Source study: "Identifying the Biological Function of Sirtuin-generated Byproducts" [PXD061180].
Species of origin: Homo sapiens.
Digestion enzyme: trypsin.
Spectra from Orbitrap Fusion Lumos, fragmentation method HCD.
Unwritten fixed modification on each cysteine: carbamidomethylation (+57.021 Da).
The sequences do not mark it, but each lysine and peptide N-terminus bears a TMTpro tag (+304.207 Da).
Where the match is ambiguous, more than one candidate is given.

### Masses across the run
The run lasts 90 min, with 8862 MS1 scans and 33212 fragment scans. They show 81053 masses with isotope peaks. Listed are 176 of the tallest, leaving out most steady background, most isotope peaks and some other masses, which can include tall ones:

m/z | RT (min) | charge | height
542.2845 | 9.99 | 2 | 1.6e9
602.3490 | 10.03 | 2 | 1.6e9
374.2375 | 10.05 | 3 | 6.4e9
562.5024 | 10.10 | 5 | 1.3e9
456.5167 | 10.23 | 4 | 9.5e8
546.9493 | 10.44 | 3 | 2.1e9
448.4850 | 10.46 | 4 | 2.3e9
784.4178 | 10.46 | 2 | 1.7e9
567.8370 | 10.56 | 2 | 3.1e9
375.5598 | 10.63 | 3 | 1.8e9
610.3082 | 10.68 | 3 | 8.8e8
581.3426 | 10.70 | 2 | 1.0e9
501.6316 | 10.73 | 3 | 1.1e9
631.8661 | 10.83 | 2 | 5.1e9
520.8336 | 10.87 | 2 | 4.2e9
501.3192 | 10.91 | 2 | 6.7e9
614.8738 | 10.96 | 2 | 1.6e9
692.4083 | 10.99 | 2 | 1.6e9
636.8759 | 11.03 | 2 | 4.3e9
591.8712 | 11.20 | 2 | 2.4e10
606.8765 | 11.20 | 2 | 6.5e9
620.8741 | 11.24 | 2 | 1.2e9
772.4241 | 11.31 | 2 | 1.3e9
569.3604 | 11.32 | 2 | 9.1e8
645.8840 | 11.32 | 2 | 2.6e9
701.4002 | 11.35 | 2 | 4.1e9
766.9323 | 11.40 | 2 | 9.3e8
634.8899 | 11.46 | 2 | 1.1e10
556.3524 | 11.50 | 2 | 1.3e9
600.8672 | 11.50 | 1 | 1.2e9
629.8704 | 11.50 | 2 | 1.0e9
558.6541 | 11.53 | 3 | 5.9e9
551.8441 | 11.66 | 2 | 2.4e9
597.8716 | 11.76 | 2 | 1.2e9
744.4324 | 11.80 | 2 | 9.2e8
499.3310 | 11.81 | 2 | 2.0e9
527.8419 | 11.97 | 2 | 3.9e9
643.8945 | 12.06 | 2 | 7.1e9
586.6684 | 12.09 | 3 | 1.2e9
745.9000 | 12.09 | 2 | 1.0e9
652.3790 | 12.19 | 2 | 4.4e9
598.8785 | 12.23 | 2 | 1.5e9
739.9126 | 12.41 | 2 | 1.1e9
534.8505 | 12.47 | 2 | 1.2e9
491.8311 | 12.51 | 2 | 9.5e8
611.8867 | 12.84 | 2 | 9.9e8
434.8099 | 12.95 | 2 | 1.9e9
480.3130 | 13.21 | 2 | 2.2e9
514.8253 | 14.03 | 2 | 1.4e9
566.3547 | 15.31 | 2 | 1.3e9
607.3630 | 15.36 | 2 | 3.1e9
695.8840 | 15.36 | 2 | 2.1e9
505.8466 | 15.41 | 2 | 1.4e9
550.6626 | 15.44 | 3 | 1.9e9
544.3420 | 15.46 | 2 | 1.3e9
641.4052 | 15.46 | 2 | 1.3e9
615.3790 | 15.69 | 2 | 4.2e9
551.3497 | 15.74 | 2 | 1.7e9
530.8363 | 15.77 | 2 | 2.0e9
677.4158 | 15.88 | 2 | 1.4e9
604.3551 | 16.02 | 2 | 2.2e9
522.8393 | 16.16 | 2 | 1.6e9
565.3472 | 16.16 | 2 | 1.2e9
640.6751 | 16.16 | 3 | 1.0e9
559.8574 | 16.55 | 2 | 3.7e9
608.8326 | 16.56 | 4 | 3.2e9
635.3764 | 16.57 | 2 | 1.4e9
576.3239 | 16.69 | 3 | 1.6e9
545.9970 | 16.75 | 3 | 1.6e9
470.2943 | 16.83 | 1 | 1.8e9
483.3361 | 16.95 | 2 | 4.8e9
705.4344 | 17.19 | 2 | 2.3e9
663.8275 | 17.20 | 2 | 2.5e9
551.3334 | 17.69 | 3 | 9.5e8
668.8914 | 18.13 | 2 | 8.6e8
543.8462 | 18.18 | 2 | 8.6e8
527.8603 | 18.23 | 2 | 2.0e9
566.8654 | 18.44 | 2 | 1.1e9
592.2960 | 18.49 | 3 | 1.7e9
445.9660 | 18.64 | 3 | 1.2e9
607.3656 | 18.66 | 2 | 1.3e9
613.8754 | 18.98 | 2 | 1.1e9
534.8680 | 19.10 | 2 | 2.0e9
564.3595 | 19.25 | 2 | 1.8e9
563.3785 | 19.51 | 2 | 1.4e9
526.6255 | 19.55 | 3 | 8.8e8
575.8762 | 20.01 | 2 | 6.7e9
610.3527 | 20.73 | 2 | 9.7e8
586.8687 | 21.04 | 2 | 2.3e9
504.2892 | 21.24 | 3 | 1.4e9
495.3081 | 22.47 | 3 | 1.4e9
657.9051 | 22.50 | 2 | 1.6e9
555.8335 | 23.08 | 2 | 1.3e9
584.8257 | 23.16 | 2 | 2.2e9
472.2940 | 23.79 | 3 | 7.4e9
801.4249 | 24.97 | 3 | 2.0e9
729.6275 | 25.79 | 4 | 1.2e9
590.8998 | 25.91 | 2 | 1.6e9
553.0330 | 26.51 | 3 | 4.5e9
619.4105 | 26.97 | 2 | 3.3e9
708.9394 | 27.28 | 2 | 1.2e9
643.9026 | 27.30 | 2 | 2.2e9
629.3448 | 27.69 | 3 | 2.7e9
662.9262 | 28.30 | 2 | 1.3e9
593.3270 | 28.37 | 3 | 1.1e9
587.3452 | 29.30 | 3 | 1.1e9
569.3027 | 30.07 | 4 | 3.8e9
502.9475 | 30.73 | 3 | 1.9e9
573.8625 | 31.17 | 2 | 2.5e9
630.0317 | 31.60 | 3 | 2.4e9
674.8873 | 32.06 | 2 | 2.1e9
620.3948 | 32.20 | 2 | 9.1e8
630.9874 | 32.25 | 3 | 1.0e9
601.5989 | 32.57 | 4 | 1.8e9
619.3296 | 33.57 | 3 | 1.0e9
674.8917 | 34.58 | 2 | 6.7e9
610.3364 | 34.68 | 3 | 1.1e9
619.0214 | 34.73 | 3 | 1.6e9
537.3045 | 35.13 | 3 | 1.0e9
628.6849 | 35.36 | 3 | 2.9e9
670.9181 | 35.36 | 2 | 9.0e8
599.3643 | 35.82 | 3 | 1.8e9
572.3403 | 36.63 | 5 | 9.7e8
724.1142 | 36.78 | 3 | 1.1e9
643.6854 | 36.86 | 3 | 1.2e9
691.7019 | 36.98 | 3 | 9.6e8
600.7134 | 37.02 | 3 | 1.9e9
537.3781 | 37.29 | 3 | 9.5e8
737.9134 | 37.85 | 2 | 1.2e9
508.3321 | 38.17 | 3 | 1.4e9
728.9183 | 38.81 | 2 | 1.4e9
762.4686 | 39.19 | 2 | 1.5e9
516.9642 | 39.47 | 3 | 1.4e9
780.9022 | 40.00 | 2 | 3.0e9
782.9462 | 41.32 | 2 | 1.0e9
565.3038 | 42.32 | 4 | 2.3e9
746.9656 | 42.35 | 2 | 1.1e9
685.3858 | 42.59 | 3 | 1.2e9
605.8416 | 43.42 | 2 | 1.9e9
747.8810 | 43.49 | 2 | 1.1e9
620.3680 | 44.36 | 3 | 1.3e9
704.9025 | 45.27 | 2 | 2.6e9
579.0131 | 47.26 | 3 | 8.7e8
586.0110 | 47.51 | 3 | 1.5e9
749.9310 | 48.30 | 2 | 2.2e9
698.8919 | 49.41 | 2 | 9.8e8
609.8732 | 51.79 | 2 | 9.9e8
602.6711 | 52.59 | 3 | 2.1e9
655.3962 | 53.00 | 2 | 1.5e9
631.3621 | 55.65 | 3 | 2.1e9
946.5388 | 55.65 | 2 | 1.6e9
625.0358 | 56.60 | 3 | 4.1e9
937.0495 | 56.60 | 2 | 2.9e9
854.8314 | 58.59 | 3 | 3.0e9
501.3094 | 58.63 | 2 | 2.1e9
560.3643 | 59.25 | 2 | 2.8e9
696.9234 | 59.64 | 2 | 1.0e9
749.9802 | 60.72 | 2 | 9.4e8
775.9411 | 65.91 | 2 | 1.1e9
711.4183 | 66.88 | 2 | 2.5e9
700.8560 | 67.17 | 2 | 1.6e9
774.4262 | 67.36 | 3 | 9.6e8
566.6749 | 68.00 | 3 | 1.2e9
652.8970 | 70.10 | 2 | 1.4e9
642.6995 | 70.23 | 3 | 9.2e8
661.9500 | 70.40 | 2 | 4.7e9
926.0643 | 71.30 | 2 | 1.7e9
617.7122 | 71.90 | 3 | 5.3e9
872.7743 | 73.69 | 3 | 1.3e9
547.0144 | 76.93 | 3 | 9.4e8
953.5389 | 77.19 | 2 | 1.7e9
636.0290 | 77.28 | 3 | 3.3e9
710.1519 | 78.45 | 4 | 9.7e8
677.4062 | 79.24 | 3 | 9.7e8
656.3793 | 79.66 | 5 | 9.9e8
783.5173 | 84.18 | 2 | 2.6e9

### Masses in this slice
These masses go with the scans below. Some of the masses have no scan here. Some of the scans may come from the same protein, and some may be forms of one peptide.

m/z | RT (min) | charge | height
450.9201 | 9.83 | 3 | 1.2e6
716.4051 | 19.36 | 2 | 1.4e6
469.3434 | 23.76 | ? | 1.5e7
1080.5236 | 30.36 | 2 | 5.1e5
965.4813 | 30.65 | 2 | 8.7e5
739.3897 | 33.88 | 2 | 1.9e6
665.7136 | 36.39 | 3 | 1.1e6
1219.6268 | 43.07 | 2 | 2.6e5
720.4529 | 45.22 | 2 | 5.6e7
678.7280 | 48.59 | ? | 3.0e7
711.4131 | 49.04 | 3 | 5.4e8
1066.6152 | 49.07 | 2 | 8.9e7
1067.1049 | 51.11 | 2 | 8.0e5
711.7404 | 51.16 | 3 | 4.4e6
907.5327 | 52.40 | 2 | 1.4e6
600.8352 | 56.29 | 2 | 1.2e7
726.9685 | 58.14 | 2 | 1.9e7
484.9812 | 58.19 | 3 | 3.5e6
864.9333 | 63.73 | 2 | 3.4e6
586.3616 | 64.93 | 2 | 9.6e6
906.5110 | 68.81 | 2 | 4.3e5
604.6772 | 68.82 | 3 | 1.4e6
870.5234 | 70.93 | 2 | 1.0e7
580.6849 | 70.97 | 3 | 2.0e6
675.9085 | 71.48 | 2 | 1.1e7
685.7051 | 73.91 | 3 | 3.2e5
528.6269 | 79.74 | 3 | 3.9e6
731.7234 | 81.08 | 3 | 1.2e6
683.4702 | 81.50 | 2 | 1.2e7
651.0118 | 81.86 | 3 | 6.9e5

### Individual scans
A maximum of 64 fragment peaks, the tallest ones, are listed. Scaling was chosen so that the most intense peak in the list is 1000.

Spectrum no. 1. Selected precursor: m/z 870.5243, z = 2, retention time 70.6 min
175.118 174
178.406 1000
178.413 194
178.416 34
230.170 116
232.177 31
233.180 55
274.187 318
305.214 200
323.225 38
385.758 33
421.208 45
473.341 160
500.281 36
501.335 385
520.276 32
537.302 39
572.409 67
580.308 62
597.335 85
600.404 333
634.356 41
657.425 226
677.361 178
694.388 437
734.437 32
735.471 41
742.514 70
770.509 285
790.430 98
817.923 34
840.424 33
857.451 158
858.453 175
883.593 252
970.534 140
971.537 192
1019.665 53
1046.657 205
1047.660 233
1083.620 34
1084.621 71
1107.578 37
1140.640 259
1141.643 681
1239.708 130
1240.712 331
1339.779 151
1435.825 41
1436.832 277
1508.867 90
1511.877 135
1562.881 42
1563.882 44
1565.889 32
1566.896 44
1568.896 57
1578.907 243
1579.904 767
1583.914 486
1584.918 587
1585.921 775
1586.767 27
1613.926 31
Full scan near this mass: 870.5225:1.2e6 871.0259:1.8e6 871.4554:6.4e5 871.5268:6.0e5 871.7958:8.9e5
Candidate peptides:
  PVVGIIYPPPEVR (prob. 0.99)
Protein: Splicing factor 3A subunit 1 (SF3A1, Q15459)
Fragment assignments: 175.12 y1 | 274.19 y2 | 305.21 tag ion | 421.21 int(PPPE) | 473.34 a2 | 500.28 y4 | 501.34 b2 | 520.28 int(PPPEV) | 572.41 a3 | 580.31 y5-NH3 | 597.34 y5 | 600.40 b3 | 657.43 b4 | 677.36 y6-NH3 | 694.39 y6 | 742.51 a5 | 770.51 b5 | 840.42 y7-NH3 | 857.45 y7 | 883.59 b6 | 970.53 y8 | 1046.66 b7 | 1047.66 b7 M+1 | 1083.62 y9 | 1140.64 y10 | 1239.71 y11

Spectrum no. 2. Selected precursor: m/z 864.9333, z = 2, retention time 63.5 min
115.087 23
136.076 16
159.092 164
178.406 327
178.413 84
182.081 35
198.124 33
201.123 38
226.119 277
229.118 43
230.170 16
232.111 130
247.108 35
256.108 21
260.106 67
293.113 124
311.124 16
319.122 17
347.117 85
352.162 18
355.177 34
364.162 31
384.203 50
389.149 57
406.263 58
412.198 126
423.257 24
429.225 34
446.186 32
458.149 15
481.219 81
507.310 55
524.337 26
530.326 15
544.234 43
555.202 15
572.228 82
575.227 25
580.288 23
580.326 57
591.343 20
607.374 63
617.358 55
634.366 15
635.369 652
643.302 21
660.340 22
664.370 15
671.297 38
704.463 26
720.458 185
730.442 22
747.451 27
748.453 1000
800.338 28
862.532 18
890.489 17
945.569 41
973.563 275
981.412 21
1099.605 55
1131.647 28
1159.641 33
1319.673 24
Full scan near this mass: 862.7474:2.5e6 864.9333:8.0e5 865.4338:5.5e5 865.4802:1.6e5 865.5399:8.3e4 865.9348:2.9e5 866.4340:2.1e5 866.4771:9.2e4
Candidate peptides:
  TTQIPQWCVEY (prob. 0.99)
Protein: ATP-dependent RNA helicase DHX15 (DHX15, O43143)
Fragment assignments: 136.08 imm(Y) | 159.09 imm(W) | 182.08 y1 | 198.12 int(PQ-CO) | 201.12 int(VE-CO) | 226.12 int(PQ) | 229.12 int(VE) | 232.11 int(CV-CO) | 260.11 int(CV) | 293.11 y2-H2O | 311.12 y2 | 319.12 int(WC-CO) | 347.12 int(WC) | 389.15 int(CVE) | 406.26 b1 | 412.20 int(PQW) | 446.19 int(WCV) | 507.31 b2 | 572.23 int(PQWC) | 575.23 int(WCVE) | 607.37 a3 | 617.36 b3-H2O | 635.37 b3 | 671.30 int(PQWCV) | 720.46 a4 | 730.44 b4-H2O | 748.45 b4 | 800.34 int(PQWCVE) | 945.57 a6 | 973.56 b6 | 981.41 y7 | 1131.65 a7 | 1159.64 b7 | 1319.67 b8

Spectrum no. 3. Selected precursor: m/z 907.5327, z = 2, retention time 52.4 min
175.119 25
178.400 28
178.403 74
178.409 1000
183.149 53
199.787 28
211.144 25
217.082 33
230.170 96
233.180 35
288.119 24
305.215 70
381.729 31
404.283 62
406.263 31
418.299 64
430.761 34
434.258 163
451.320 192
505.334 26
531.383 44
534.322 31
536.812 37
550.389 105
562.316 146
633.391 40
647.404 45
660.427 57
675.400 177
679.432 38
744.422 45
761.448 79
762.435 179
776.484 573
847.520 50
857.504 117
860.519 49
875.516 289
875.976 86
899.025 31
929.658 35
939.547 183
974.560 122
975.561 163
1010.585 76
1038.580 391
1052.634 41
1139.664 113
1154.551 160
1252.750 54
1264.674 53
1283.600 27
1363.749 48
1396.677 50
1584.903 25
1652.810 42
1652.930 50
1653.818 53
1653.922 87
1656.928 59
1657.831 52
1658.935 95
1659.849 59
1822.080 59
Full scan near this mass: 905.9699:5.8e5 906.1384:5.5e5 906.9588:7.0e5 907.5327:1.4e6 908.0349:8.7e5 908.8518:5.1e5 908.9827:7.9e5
Candidate peptides:
  EQISLYPEVK (prob. 0.99)
Protein: NADH dehydrogenase [ubiquinone] 1 alpha subcomplex assembly factor 4 (NDUFAF4, Q9P032)
Fragment assignments: 305.22 tag ion | 406.26 a1 | 434.26 b1 | 451.32 y1 | 534.32 a2 | 550.39 y2 | 562.32 b2 | 647.40 a3 | 675.40 b3 | 679.43 y3 | 744.42 b4-H2O | 762.44 b4 | 776.48 y4 | 847.52 a5 | 857.50 b5-H2O | 875.52 b5 | 899.03 precursor-NH3²⁺ | 939.55 y5 | 1010.59 a6 | 1038.58 b6 | 1052.63 y6 | 1139.66 y7 | 1252.75 y8 | 1264.67 b8 | 1363.75 b9

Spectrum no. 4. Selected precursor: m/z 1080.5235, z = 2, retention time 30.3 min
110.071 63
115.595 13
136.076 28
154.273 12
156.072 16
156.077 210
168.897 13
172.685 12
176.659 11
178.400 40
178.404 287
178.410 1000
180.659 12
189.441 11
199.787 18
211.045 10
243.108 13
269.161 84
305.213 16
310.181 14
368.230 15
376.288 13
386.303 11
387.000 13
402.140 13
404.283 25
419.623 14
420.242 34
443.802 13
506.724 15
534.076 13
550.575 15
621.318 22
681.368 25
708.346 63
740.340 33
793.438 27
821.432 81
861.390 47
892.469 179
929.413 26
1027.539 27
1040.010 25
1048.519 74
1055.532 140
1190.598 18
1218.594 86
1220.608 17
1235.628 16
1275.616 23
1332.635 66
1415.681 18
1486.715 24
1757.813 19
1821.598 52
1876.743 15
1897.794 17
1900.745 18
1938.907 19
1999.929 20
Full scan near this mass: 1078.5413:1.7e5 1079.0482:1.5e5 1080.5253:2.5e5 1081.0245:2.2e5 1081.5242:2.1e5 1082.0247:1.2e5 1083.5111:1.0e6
Candidate peptides:
  DSNSLAYYNM[+15.9949]ANGAVIH (prob. 0.99)
Protein: Splicing factor 3A subunit 1 (SF3A1, Q15459)
Fragment assignments: 110.07 imm(H) | 136.08 imm(Y) | 156.08 y1 | 243.11 int(ANG) | 269.16 y2 | 305.21 tag ion | 368.23 y3 | 420.24 b1 | 621.32 b3 | 681.37 y7 | 708.35 b4 | 793.44 a5 | 821.43 b5 | 892.47 b6 | 1027.54 a7 | 1048.52 precursor-CH4SO²⁺ | 1055.53 b7 | 1190.60 a8 | 1218.59 b8 | 1275.62 y12-CH4SO | 1332.64 b9 | 1415.68 b10-CH4SO | 1486.72 b11-CH4SO

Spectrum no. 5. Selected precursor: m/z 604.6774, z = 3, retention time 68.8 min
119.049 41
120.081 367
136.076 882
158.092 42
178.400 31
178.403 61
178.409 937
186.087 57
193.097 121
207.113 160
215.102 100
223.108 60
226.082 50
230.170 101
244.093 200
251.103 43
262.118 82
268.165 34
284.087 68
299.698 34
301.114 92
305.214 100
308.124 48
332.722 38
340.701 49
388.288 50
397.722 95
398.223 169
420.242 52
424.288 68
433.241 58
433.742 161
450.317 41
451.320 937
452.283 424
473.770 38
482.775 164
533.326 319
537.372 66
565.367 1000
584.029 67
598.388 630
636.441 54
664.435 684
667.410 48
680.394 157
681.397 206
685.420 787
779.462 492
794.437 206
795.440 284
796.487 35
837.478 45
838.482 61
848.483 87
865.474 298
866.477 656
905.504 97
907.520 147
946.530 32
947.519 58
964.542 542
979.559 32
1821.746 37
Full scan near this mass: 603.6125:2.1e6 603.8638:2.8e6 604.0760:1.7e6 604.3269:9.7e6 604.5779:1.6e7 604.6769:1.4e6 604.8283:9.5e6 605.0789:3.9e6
Candidate peptides:
  FLVDQGYSFK (prob. 0.99)
Protein: General transcription and DNA repair factor IIH helicase/translocase subunit XPB (ERCC3, P19447)
Fragment assignments: 120.08 imm(F) | 136.08 imm(Y) | 158.09 int(QG-CO) | 186.09 int(QG) | 215.10 int(VD) | 223.11 int(YS-CO) | 244.09 int(DQ) | 251.10 int(YS) | 299.70 y2²⁺ | 301.11 int(DQG) | 305.21 tag ion | 308.12 int(GYS) | 424.29 a1 | 451.32 y1 | 452.28 b1 | 537.37 a2 | 565.37 b2 | 598.39 y2 | 636.44 a3 | 664.44 b3 | 667.41 y3-H2O | 685.42 y3 | 779.46 b4 | 848.48 y4 | 905.50 y5 | 907.52 b5 | 946.53 b6-H2O | 947.52 b6-NH3 | 964.54 b6

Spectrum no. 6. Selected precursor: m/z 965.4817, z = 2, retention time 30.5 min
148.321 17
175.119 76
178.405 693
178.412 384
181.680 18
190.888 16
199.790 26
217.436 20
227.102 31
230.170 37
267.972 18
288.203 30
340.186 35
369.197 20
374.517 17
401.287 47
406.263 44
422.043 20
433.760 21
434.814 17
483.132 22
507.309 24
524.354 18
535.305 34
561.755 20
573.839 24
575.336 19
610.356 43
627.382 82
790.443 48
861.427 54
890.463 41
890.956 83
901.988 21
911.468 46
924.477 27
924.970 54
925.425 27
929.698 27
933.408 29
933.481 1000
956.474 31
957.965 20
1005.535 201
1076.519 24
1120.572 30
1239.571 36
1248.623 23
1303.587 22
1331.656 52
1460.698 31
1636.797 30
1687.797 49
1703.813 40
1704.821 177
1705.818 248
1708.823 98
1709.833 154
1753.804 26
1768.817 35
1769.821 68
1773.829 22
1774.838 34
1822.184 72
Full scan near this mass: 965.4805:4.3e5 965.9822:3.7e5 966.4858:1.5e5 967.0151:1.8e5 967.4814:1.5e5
Candidate peptides:
  TEM[+15.9949]QDNTYPEILR (prob. 0.99)
Protein: ATP-dependent RNA helicase DHX15 (DHX15, O43143)
Fragment assignments: 175.12 y1 | 288.20 y2 | 401.29 y3 | 406.26 b1 | 507.31 a2 | 535.31 b2 | 610.36 y5-NH3 | 627.38 y5 | 790.44 y6 | 861.43 b5-CH4SO | 925.43 b5 | 933.48 precursor-CH4SO²⁺ | 956.47 precursor-H2O²⁺ | 1005.54 y8 | 1076.52 b7-CH4SO | 1120.57 y9 | 1248.62 y10 | 1303.59 b8 | 1331.66 y11-CH4SO | 1460.70 y12-CH4SO

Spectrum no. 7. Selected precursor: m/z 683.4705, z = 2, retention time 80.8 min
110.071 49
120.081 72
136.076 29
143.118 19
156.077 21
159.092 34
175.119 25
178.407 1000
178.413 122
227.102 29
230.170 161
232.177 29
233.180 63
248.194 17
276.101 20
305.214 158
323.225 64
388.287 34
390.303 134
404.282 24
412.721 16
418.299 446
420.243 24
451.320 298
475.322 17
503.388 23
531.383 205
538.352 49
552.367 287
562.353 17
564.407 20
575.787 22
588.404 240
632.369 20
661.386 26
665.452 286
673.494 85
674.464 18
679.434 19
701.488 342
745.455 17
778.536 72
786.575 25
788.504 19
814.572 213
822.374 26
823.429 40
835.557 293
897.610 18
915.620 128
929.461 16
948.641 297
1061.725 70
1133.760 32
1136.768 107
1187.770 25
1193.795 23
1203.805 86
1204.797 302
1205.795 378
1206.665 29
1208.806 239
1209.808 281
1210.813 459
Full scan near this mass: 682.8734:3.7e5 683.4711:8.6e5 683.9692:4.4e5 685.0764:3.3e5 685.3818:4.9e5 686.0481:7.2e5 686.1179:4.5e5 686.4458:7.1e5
Candidate peptides:
  LLGIITK (prob. 0.98)
Protein: H(+)/Cl(-) exchange transporter 3 (CLCN3, P51790) (or a close relative)
Fragment assignments: 305.21 tag ion | 390.30 a1 | 418.30 b1 | 451.32 y1 | 503.39 a2 | 531.38 b2 | 552.37 y2 | 588.40 b3 | 665.45 y3 | 673.49 a4 | 674.46 precursor-H2O²⁺ | 701.49 b4 | 778.54 y4 | 786.58 a5 | 814.57 b5 | 835.56 y5 | 897.61 b6-H2O | 915.62 b6 | 948.64 y6

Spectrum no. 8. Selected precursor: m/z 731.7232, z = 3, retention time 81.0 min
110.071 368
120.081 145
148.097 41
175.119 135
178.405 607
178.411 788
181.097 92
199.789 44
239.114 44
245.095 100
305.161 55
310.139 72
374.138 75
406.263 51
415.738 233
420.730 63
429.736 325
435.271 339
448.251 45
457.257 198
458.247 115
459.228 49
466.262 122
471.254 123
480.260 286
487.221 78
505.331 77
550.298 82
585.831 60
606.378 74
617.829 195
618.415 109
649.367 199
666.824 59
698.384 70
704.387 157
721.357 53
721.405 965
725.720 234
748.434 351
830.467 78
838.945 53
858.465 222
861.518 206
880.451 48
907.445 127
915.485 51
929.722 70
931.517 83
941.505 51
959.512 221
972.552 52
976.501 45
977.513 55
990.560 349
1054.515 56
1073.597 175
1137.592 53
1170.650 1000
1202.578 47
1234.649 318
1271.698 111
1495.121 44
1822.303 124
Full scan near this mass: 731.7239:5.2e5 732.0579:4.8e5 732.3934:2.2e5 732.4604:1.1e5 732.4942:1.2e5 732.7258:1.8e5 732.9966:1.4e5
Candidate peptides:
  TVTDHTPM[+15.9949]EIVVDIFR (prob. 0.99)
Protein: H(+)/Cl(-) exchange transporter 3 (CLCN3, P51790)
Fragment assignments: 110.07 imm(H) | 120.08 imm(F) | 175.12 y1 | 239.11 int(HT) | 245.10 int(PM[+15.9949]) | 305.16 y2-NH3 | 374.14 int(PM[+15.9949]E) | 406.26 b1 | 420.73 b5-H2O²⁺ | 429.74 b5²⁺ | 435.27 y3 | 471.25 b6-H2O²⁺ | 480.26 b6²⁺ | 487.22 int(PM[+15.9949]EI) | 505.33 b2 | 550.30 y4 | 585.83 y10-CH4SO²⁺ | 606.38 b3 | 617.83 y10²⁺ | 649.37 y5 | 666.82 b9²⁺ | 721.41 b4 | 725.72 precursor-H2O³⁺ | 748.43 y6 | 830.47 a5 | 858.47 b5 | 861.52 y7 | 931.52 a6 | 941.51 b6-H2O | 959.51 b6 | 972.55 y8-H2O | 990.56 y8 | 1073.60 y9-CH4SO | 1137.59 y9 | 1170.65 y10-CH4SO | 1234.65 y10 | 1271.70 y11-CH4SO

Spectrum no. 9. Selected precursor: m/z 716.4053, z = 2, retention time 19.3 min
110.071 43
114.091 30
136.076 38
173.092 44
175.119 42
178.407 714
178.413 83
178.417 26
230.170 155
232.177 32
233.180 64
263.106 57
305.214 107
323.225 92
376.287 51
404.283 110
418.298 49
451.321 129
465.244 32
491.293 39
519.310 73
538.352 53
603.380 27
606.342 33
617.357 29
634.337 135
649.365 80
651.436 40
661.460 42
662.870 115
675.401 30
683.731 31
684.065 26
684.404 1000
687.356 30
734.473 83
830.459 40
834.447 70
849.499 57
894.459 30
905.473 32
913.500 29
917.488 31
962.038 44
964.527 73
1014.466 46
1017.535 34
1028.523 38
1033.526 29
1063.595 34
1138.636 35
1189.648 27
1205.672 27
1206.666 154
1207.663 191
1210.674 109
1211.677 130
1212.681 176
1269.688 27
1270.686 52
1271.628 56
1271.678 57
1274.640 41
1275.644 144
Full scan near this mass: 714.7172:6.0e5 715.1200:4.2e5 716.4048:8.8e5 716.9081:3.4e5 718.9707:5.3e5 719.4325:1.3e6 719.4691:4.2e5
Candidate peptides:
  VDDM[+15.9949]LSK (prob. 0.90)
Protein: Polycomb protein SUZ12 (SUZ12, Q15022)
Fragment assignments: 305.21 tag ion | 376.29 a1 | 404.28 b1 | 451.32 y1 | 519.31 b2 | 538.35 y2 | 606.34 a3 | 634.34 b3 | 651.44 y3 | 684.40 precursor-CH4SO²⁺ | 734.47 y4-CH4SO | 830.46 b5-CH4SO | 849.50 y5-CH4SO | 894.46 b5 | 913.50 y5 | 917.49 b6-CH4SO | 964.53 y6-CH4SO | 1028.52 y6

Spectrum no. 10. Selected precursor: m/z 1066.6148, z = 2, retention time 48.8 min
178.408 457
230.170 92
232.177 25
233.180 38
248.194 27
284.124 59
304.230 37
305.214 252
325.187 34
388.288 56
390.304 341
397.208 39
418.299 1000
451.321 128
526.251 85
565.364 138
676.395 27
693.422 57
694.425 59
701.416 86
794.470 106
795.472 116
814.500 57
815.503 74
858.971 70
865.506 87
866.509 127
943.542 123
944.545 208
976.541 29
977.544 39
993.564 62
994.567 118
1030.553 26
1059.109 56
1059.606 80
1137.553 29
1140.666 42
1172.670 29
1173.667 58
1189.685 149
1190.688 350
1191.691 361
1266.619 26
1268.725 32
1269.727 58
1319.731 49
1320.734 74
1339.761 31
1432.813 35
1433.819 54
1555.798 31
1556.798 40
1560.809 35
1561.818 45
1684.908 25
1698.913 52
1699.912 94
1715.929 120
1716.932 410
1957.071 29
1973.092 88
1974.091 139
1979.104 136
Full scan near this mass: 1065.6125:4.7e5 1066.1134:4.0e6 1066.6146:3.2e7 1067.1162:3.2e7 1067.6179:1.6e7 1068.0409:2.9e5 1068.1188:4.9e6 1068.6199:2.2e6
Candidate peptides:
  LPGELEPVQATQNK (prob. 0.99)
Protein: Eukaryotic translation initiation factor 3 subunit G (EIF3G, O75821)
Fragment assignments: 284.12 int(PGE) | 305.21 tag ion | 325.19 int(PVQ) | 390.30 a1 | 397.21 int(PGEL) | 418.30 b1 | 451.32 y1 | 526.25 int(PGELE) | 565.36 y2 | 676.40 y3-NH3 | 693.42 y3 | 701.42 b4 | 794.47 y4 | 814.50 b5 | 865.51 y5 | 943.54 b6 | 976.54 y6-NH3 | 993.56 y6 | 1172.67 y8-NH3 | 1189.69 y8

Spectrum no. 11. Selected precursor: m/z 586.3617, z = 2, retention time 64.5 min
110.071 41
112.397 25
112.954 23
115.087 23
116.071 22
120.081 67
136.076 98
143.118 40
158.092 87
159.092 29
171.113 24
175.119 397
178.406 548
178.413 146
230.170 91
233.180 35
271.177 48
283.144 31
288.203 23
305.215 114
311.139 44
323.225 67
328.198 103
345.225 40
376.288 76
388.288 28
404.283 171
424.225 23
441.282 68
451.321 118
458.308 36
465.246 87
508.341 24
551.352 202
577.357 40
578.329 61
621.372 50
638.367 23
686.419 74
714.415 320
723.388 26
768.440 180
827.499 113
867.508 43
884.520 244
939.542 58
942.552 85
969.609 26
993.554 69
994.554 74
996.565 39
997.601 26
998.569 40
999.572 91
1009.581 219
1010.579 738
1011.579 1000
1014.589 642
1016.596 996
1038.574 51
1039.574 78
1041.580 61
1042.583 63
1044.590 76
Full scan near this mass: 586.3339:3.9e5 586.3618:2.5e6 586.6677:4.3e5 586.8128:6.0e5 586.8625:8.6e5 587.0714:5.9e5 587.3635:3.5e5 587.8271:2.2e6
Candidate peptides:
  VFYIGLR (prob. 0.99)
Protein: PITH domain-containing protein 1 (PITHD1, Q9GZP4)
Fragment assignments: 120.08 imm(F) | 136.08 imm(Y) | 158.09 y1-NH3 | 175.12 y1 | 271.18 y2-NH3 | 288.20 y2 | 305.22 tag ion | 328.20 y3-NH3 | 345.23 y3 | 376.29 a1 | 404.28 b1 | 424.23 int(FYI) | 441.28 y4-NH3 | 458.31 y4 | 551.35 b2 | 577.36 precursor-H2O²⁺ | 621.37 y5 | 686.42 a3 | 714.42 b3 | 768.44 y6 | 827.50 b4 | 884.52 b5 | 969.61 a6 | 997.60 b6

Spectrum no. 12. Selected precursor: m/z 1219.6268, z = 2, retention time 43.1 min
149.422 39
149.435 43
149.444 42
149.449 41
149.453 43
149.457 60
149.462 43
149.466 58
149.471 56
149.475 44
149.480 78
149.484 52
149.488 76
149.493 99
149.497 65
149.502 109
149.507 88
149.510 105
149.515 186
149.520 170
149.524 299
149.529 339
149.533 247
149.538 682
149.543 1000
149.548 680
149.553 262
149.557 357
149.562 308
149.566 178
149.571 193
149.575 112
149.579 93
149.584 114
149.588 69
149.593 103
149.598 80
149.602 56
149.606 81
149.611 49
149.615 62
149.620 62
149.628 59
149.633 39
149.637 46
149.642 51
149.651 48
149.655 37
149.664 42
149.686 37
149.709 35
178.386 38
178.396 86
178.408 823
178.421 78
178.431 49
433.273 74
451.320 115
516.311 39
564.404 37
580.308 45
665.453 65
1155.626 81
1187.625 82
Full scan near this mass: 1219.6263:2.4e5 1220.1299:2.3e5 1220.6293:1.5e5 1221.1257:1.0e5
Candidate peptides:
  QM[+15.9949]PFTEM[+15.9949]SEENITIK (prob. 0.90)
Protein: DNA mismatch repair protein Msh2 (MSH2, P43246)
Fragment assignments: 433.27 b1 | 451.32 y1 | 516.31 b2-CH4SO | 564.40 y2 | 580.31 b2 | 665.45 y3 | 1187.63 precursor-CH4SO²⁺

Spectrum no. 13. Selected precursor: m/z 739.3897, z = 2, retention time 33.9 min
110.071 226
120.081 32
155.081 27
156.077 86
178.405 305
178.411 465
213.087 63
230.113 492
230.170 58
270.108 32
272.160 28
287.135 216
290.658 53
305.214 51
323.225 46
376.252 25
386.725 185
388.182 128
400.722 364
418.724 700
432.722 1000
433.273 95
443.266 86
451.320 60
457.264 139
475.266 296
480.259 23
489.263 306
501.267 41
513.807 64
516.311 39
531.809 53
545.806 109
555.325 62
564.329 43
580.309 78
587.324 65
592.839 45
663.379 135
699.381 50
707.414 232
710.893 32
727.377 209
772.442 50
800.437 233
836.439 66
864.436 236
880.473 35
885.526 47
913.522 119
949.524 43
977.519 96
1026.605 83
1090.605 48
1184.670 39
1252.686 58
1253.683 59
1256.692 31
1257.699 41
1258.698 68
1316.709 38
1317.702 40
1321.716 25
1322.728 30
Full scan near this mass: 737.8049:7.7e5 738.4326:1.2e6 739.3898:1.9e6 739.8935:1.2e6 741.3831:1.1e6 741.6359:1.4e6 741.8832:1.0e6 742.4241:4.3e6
Candidate peptides:
  QM[+15.9949]FHIITGPN (prob. 0.90)
Protein: DNA mismatch repair protein Msh2 (MSH2, P43246)
Fragment assignments: 110.07 imm(H) | 120.08 imm(F) | 213.09 y2-NH3 | 230.11 y2 | 270.11 y3-NH3 | 272.16 int(ITG) | 287.14 y3 | 305.21 tag ion | 388.18 y4 | 433.27 b1 | 480.26 b5-H2O²⁺ | 489.26 b5²⁺ | 501.27 y5 | 516.31 b2-CH4SO | 545.81 b6²⁺ | 580.31 b2 | 587.32 b7-H2O²⁺ | 663.38 b3-CH4SO | 699.38 a3 | 727.38 b3 | 800.44 b4-CH4SO | 836.44 a4 | 864.44 b4 | 880.47 y8-H2O | 913.52 b5-CH4SO | 949.52 a5 | 977.52 b5 | 1026.61 b6-CH4SO | 1090.61 b6 | 1184.67 b8-CH4SO

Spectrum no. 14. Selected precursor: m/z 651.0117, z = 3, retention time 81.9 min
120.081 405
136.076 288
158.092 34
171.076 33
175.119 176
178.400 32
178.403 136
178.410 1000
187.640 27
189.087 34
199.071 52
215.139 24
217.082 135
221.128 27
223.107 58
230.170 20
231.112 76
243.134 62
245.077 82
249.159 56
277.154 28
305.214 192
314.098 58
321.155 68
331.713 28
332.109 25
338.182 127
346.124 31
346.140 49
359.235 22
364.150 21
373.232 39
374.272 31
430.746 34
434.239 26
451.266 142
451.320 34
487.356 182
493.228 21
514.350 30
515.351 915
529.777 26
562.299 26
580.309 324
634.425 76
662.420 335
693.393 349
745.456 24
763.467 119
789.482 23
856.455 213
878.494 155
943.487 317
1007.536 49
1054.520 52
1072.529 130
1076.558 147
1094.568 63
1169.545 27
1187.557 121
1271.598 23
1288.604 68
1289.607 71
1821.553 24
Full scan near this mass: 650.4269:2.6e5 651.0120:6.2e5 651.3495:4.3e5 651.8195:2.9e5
Candidate peptides: none found

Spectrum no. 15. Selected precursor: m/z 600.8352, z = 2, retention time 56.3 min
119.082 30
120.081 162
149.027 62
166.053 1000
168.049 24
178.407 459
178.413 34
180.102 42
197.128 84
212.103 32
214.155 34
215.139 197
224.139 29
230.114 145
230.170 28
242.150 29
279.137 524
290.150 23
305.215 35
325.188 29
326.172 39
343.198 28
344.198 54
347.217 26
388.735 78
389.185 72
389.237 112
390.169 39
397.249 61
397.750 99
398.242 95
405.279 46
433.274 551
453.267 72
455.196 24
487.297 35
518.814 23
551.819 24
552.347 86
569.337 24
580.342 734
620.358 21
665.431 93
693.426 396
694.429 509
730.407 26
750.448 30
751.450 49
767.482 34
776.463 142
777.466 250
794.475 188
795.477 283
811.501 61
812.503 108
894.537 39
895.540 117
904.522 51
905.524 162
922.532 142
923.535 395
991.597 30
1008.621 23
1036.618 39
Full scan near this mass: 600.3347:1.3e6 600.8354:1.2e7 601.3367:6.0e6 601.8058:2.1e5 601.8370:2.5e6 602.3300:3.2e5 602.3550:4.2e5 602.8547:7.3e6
Candidate peptides:
  QFLTQLM[+15.9949] (prob. 0.99)
Protein: Splicing factor 3A subunit 1 (SF3A1, Q15459)
Fragment assignments: 120.08 imm(F) | 166.05 y1 | 212.10 int(TQ-H2O) | 214.16 int(QL-CO) | 215.14 y2-CH4SO | 230.11 int(TQ) | 242.15 int(QL) | 279.14 y2 | 305.22 tag ion | 343.20 y3-CH4SO | 389.19 y3-H2O | 390.17 y3-NH3 | 405.28 a1 | 433.27 b1 | 552.35 a2 | 580.34 b2 | 665.43 a3 | 693.43 b3 | 776.46 b4-H2O | 794.48 b4 | 894.54 a5 | 904.52 b5-H2O | 922.53 b5

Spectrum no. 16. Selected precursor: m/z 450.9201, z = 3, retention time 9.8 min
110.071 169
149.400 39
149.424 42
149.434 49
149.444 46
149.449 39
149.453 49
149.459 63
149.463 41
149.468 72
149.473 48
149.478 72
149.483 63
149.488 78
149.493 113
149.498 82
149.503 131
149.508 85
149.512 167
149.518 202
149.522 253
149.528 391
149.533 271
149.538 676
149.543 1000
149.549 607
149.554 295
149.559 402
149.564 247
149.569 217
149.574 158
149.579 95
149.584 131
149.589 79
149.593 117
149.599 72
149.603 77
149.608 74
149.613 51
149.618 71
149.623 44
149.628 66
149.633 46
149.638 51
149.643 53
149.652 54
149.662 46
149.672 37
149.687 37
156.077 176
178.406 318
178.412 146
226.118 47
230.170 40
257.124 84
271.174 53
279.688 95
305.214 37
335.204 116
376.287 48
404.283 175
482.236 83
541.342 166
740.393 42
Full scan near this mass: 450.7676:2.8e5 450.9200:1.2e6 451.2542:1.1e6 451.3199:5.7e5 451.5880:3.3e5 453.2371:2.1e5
Candidate peptides:
  VHQVTPQTH (prob. 0.55)
  another sequence or form (prob. 0.45)
Protein: PITH domain-containing protein 1 (PITHD1, Q9GZP4), if the peptide is right
Fragment assignments: 110.07 imm(H) | 156.08 y1 | 257.12 y2 | 271.17 b2²⁺ | 305.21 tag ion | 335.20 b3²⁺ | 376.29 a1 | 404.28 b1 | 482.24 y4 | 541.34 b2

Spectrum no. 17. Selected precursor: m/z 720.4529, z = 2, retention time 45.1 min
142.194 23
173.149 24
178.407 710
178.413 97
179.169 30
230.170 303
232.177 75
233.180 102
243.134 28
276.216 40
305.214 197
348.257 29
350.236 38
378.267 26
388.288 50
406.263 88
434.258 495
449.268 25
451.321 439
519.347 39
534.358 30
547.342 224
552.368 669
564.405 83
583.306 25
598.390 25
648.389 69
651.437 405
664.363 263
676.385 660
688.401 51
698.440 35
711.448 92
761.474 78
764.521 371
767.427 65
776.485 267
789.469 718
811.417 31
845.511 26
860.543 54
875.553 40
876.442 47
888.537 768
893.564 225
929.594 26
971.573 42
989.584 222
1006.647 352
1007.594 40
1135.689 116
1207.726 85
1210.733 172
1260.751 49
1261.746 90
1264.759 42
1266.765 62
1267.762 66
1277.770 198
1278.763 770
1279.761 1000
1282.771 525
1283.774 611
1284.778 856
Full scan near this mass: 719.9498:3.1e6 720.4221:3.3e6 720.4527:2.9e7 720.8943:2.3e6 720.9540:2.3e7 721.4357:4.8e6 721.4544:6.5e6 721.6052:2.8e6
Candidate peptides:
  ELELVTK (prob. 0.99)
Protein: Beta-hexosaminidase subunit alpha (HEXA, P06865)
Fragment assignments: 243.13 int(LE) | 305.21 tag ion | 406.26 a1 | 434.26 b1 | 451.32 y1 | 519.35 a2 | 534.36 y2-H2O | 547.34 b2 | 552.37 y2 | 648.39 a3 | 651.44 y3 | 676.39 b3 | 711.45 precursor-H2O²⁺ | 761.47 a4 | 764.52 y4 | 789.47 b4 | 860.54 a5 | 875.55 y5-H2O | 888.54 b5 | 893.56 y5 | 971.57 b6-H2O | 989.58 b6 | 1006.65 y6

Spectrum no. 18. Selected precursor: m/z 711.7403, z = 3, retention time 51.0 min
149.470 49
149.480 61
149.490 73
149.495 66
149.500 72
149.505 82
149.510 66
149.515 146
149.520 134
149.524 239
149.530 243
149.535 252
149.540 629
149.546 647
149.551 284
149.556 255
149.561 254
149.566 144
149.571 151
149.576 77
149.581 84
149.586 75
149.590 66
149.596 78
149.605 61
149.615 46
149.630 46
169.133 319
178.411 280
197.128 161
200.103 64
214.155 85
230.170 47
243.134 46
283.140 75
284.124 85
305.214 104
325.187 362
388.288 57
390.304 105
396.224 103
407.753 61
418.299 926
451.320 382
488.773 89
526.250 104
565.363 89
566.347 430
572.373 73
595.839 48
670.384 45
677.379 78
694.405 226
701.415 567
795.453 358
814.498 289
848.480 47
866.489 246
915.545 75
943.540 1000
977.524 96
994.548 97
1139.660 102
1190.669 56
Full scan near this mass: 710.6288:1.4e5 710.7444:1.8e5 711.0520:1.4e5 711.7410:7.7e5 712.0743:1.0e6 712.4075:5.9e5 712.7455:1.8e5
Relative to scan 10, this peptide measures about 0.98 Da heavier. Recurring here: that scan's b1, b4, b5, b6 and y1. Shifted by that mass: scan 10's y2 to 566.35, y3 to 694.41, y4 to 795.45, y5 to 866.49, y6 to 994.55.
Candidate peptides:
  LPGELEPVQATQN[+0.9840]K (prob. 0.98)
Protein: Eukaryotic translation initiation factor 3 subunit G (EIF3G, O75821)
Fragment assignments: 169.13 int(PV-CO) | 197.13 int(PV) | 200.10 int(QA) | 243.13 int(EL) | 284.12 int(PGE) | 305.21 tag ion | 325.19 int(PVQ) | 390.30 a1 | 396.22 int(PVQA) | 418.30 b1 | 451.32 y1 | 488.77 y6-H2O²⁺ | 526.25 int(PGELE) | 566.35 y2 | 572.37 b3 | 595.84 y8²⁺ | 677.38 y3-NH3 | 694.41 y3 | 701.42 b4 | 795.45 y4 | 814.50 b5 | 848.48 y5-H2O | 866.49 y5 | 915.55 a6 | 943.54 b6 | 977.52 y6-NH3 | 994.55 y6 | 1139.66 b8 | 1190.67 y8

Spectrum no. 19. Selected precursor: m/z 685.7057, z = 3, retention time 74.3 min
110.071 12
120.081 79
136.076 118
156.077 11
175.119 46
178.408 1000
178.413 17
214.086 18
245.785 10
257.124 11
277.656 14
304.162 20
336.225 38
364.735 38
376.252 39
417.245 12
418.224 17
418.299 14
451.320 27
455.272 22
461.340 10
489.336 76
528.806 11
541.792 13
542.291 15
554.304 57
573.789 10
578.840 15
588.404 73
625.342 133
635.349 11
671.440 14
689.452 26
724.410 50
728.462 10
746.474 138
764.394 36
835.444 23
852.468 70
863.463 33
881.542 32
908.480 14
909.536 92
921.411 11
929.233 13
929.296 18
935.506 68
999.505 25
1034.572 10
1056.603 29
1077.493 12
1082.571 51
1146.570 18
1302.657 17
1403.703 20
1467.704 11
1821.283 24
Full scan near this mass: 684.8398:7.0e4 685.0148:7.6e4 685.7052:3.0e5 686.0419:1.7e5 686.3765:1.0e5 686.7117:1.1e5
Candidate peptides:
  ALVTGYFM[+15.9949]QVAHLER (prob. 0.99)
Protein: ATP-dependent RNA helicase DHX15 (DHX15, O43143)
Fragment assignments: 110.07 imm(H) | 120.08 imm(F) | 136.08 imm(Y) | 175.12 y1 | 277.66 y4²⁺ | 304.16 y2 | 376.25 b1 | 417.25 y3 | 418.22 y7-NH3²⁺ | 461.34 a2 | 489.34 b2 | 541.79 y9-CH4SO²⁺ | 542.29 y9-CH4SO²⁺ M+1 | 554.30 y4 | 573.79 y9²⁺ | 588.40 b3 | 625.34 y5 | 671.44 b4-H2O | 689.45 b4 | 724.41 y6 | 728.46 b5-H2O | 746.47 b5 | 835.44 y7-NH3 | 852.47 y7 | 881.54 a6 | 909.54 b6 | 935.51 y8-CH4SO | 999.51 y8 | 1056.60 b7 | 1082.57 y9-CH4SO | 1146.57 y9 | 1302.66 y11-CH4SO | 1403.70 y12-CH4SO | 1467.70 y12

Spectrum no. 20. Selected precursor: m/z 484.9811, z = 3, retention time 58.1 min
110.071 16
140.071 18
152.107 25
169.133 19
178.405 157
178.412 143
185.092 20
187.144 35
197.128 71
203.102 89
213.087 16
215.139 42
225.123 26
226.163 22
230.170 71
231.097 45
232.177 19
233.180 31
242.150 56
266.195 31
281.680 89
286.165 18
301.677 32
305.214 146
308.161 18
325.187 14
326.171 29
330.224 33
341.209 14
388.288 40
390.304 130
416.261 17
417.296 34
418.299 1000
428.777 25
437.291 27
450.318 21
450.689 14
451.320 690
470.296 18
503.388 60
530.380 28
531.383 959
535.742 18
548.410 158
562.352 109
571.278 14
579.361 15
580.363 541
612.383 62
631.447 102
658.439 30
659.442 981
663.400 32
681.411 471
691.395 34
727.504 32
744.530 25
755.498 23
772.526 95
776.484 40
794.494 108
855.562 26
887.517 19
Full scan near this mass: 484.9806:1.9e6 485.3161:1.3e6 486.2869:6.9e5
Candidate peptides:
  LLQLTEK (prob. 0.95)
  LIQITEK (prob. 0.05)
Leucine and isoleucine cannot be told apart here.
Protein: Spectrin beta chain, non-erythrocytic 1 (SPTBN1, Q01082) (or a close relative)
Fragment assignments (best match): 187.14 int(LT-CO) | 197.13 int(LT-H2O) | 203.10 int(TE-CO) | 213.09 int(TE-H2O) | 215.14 int(LT) | 226.16 y1²⁺ | 231.10 int(TE) | 242.15 int(LQ) | 281.68 y2-H2O²⁺ | 305.21 tag ion | 341.21 y3²⁺ | 390.30 a1 | 418.30 b1 | 451.32 y1 | 503.39 a2 | 531.38 b2 | 562.35 y2-H2O | 580.36 y2 | 631.45 a3 | 659.44 b3 | 663.40 y3-H2O | 681.41 y3 | 744.53 a4 | 755.50 b4-NH3 | 772.53 b4 | 776.48 y4-H2O | 794.49 y4 | 855.56 b5-H2O

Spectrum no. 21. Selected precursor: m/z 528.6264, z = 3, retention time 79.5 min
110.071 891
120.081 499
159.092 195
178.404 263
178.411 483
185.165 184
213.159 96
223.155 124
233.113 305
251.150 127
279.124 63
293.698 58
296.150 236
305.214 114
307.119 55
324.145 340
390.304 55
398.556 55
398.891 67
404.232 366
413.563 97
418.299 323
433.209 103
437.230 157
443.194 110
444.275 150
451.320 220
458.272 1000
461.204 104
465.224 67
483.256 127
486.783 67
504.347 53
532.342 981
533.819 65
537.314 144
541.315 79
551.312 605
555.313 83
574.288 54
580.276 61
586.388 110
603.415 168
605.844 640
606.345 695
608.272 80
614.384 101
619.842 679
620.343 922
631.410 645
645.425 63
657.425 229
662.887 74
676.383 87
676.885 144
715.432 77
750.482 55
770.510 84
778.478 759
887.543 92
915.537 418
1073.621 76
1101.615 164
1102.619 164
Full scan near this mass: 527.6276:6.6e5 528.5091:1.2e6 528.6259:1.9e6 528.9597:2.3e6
Candidate peptides:
  LNVFHWHLVD (prob. 0.99)
Protein: Beta-hexosaminidase subunit alpha (HEXA, P06865)
Fragment assignments: 110.07 imm(H) | 120.08 imm(F) | 159.09 imm(W) | 185.17 int(LV-CO) | 213.16 int(LV) | 223.16 int(HL-CO) | 233.11 y2 | 251.15 int(HL) | 296.15 int(HW-CO) | 305.21 tag ion | 324.15 int(HW) | 390.30 a1 | 418.30 b1 | 437.23 int(WHL) | 458.27 b5²⁺ | 461.20 int(HWH) | 483.26 y4 | 504.35 a2 | 532.34 b2 | 551.31 b6²⁺ | 574.29 int(HWHL) | 603.42 a3 | 608.27 int(FHWH) | 614.38 b3-NH3 | 619.84 b7²⁺ | 620.34 b7²⁺ M+1 | 631.41 b3 | 676.38 b8²⁺ | 676.89 b8²⁺ M+1 | 750.48 a4 | 778.48 b4 | 887.54 a5 | 915.54 b5 | 1073.62 a6 | 1101.62 b6 | 1102.62 b6 M+1

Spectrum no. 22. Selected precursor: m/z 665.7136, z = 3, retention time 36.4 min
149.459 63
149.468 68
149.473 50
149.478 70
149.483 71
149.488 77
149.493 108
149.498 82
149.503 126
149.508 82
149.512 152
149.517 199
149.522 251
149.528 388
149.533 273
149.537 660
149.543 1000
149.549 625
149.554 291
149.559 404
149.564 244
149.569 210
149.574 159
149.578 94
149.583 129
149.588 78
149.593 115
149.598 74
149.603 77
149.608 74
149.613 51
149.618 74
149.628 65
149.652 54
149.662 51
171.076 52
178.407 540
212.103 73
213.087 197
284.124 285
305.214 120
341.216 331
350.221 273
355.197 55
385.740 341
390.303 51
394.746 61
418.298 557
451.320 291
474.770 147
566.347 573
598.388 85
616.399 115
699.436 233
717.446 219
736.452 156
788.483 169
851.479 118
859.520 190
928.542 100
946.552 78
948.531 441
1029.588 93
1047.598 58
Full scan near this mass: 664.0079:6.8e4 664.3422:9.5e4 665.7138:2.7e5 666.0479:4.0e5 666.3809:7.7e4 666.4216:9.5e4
Candidate peptides:
  LPTTAASTPDAVDK (prob. 0.50)
  IPTTAASTPDAVDK (prob. 0.50)
Leucine and isoleucine cannot be told apart here.
Protein: Amyloid-beta precursor protein (APP, P05067)
Fragment assignments (best match): 284.12 int(PDA) | 305.21 tag ion | 390.30 a1 | 418.30 b1 | 451.32 y1 | 474.77 y6²⁺ | 566.35 y2 | 598.39 b3-H2O | 616.40 b3 | 699.44 b4-H2O | 717.45 b4 | 736.45 y4 | 788.48 b5 | 851.48 y5 | 859.52 b6 | 928.54 b7-H2O | 946.55 b7 | 948.53 y6 | 1029.59 b8-H2O | 1047.60 b8

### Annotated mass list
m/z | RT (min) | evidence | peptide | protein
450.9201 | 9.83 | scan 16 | VHQVTPQTH (uncertain) | PITHD1, if the peptide is right
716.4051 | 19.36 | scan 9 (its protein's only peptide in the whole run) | VDDM[+15.9949]LSK | SUZ12 (rests on one peptide)
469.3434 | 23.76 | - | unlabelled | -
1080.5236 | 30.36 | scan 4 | DSNSLAYYNM[+15.9949]ANGAVIH | SF3A1
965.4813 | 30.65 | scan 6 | TEM[+15.9949]QDNTYPEILR | DHX15
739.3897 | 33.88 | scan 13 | QM[+15.9949]FHIITGPN | MSH2
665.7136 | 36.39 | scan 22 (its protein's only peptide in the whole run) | LPTTAASTPDAVDK (I or L uncertain) | APP (rests on one peptide)
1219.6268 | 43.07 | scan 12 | QM[+15.9949]PFTEM[+15.9949]SEENITIK | MSH2
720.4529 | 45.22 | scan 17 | ELELVTK | HEXA
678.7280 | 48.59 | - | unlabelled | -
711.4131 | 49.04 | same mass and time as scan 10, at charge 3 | LPGELEPVQATQNK | EIF3G
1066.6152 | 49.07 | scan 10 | LPGELEPVQATQNK | EIF3G
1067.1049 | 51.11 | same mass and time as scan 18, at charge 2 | LPGELEPVQATQN[+0.9840]K | EIF3G
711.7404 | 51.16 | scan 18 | LPGELEPVQATQN[+0.9840]K | EIF3G
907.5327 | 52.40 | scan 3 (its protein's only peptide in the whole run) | EQISLYPEVK | NDUFAF4 (rests on one peptide)
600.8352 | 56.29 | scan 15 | QFLTQLM[+15.9949] | SF3A1
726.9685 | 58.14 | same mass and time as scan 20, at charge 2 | LLQLTEK | SPTBN1 (or a close relative)
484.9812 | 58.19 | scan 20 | LLQLTEK | SPTBN1 (or a close relative)
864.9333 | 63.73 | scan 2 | TTQIPQWCVEY | DHX15
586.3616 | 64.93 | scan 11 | VFYIGLR | PITHD1
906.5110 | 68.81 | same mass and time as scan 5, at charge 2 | FLVDQGYSFK | ERCC3
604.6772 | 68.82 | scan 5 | FLVDQGYSFK | ERCC3
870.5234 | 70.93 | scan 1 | PVVGIIYPPPEVR | SF3A1
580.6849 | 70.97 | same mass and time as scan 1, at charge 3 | PVVGIIYPPPEVR | SF3A1
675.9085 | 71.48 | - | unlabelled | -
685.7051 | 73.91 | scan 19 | ALVTGYFM[+15.9949]QVAHLER | DHX15
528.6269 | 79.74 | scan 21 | LNVFHWHLVD | HEXA
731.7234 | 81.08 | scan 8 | TVTDHTPM[+15.9949]EIVVDIFR | CLCN3
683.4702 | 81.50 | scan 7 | LLGIITK | CLCN3 (or a close relative)
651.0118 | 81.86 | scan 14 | unlabelled | -

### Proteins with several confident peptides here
- Scans 1, 4 and 15: 3 peptides of Splicing factor 3A subunit 1 (SF3A1, Q15459). These scans cover residues 38-50, 180-186 and 766-782 of its 793 residues.
- Scans 2, 6 and 19: 3 peptides of ATP-dependent RNA helicase DHX15 (DHX15, O43143). These scans cover residues 167-177, 492-504 and 692-706 of its 795 residues.
- Scans 7 and 8: 2 peptides of H(+)/Cl(-) exchange transporter 3 (CLCN3, P51790). These scans cover residues 761-776 and 791-797 of its 818 residues. 1 of the peptides could also come from a close relative.
- Scans 12 and 13: 2 peptides of DNA mismatch repair protein Msh2 (MSH2, P43246). These scans cover residues 662-671 and 893-907 of its 934 residues.
- Scans 17 and 21: 2 peptides of Beta-hexosaminidase subunit alpha (HEXA, P06865). These scans cover residues 198-207 and 403-409 of its 529 residues.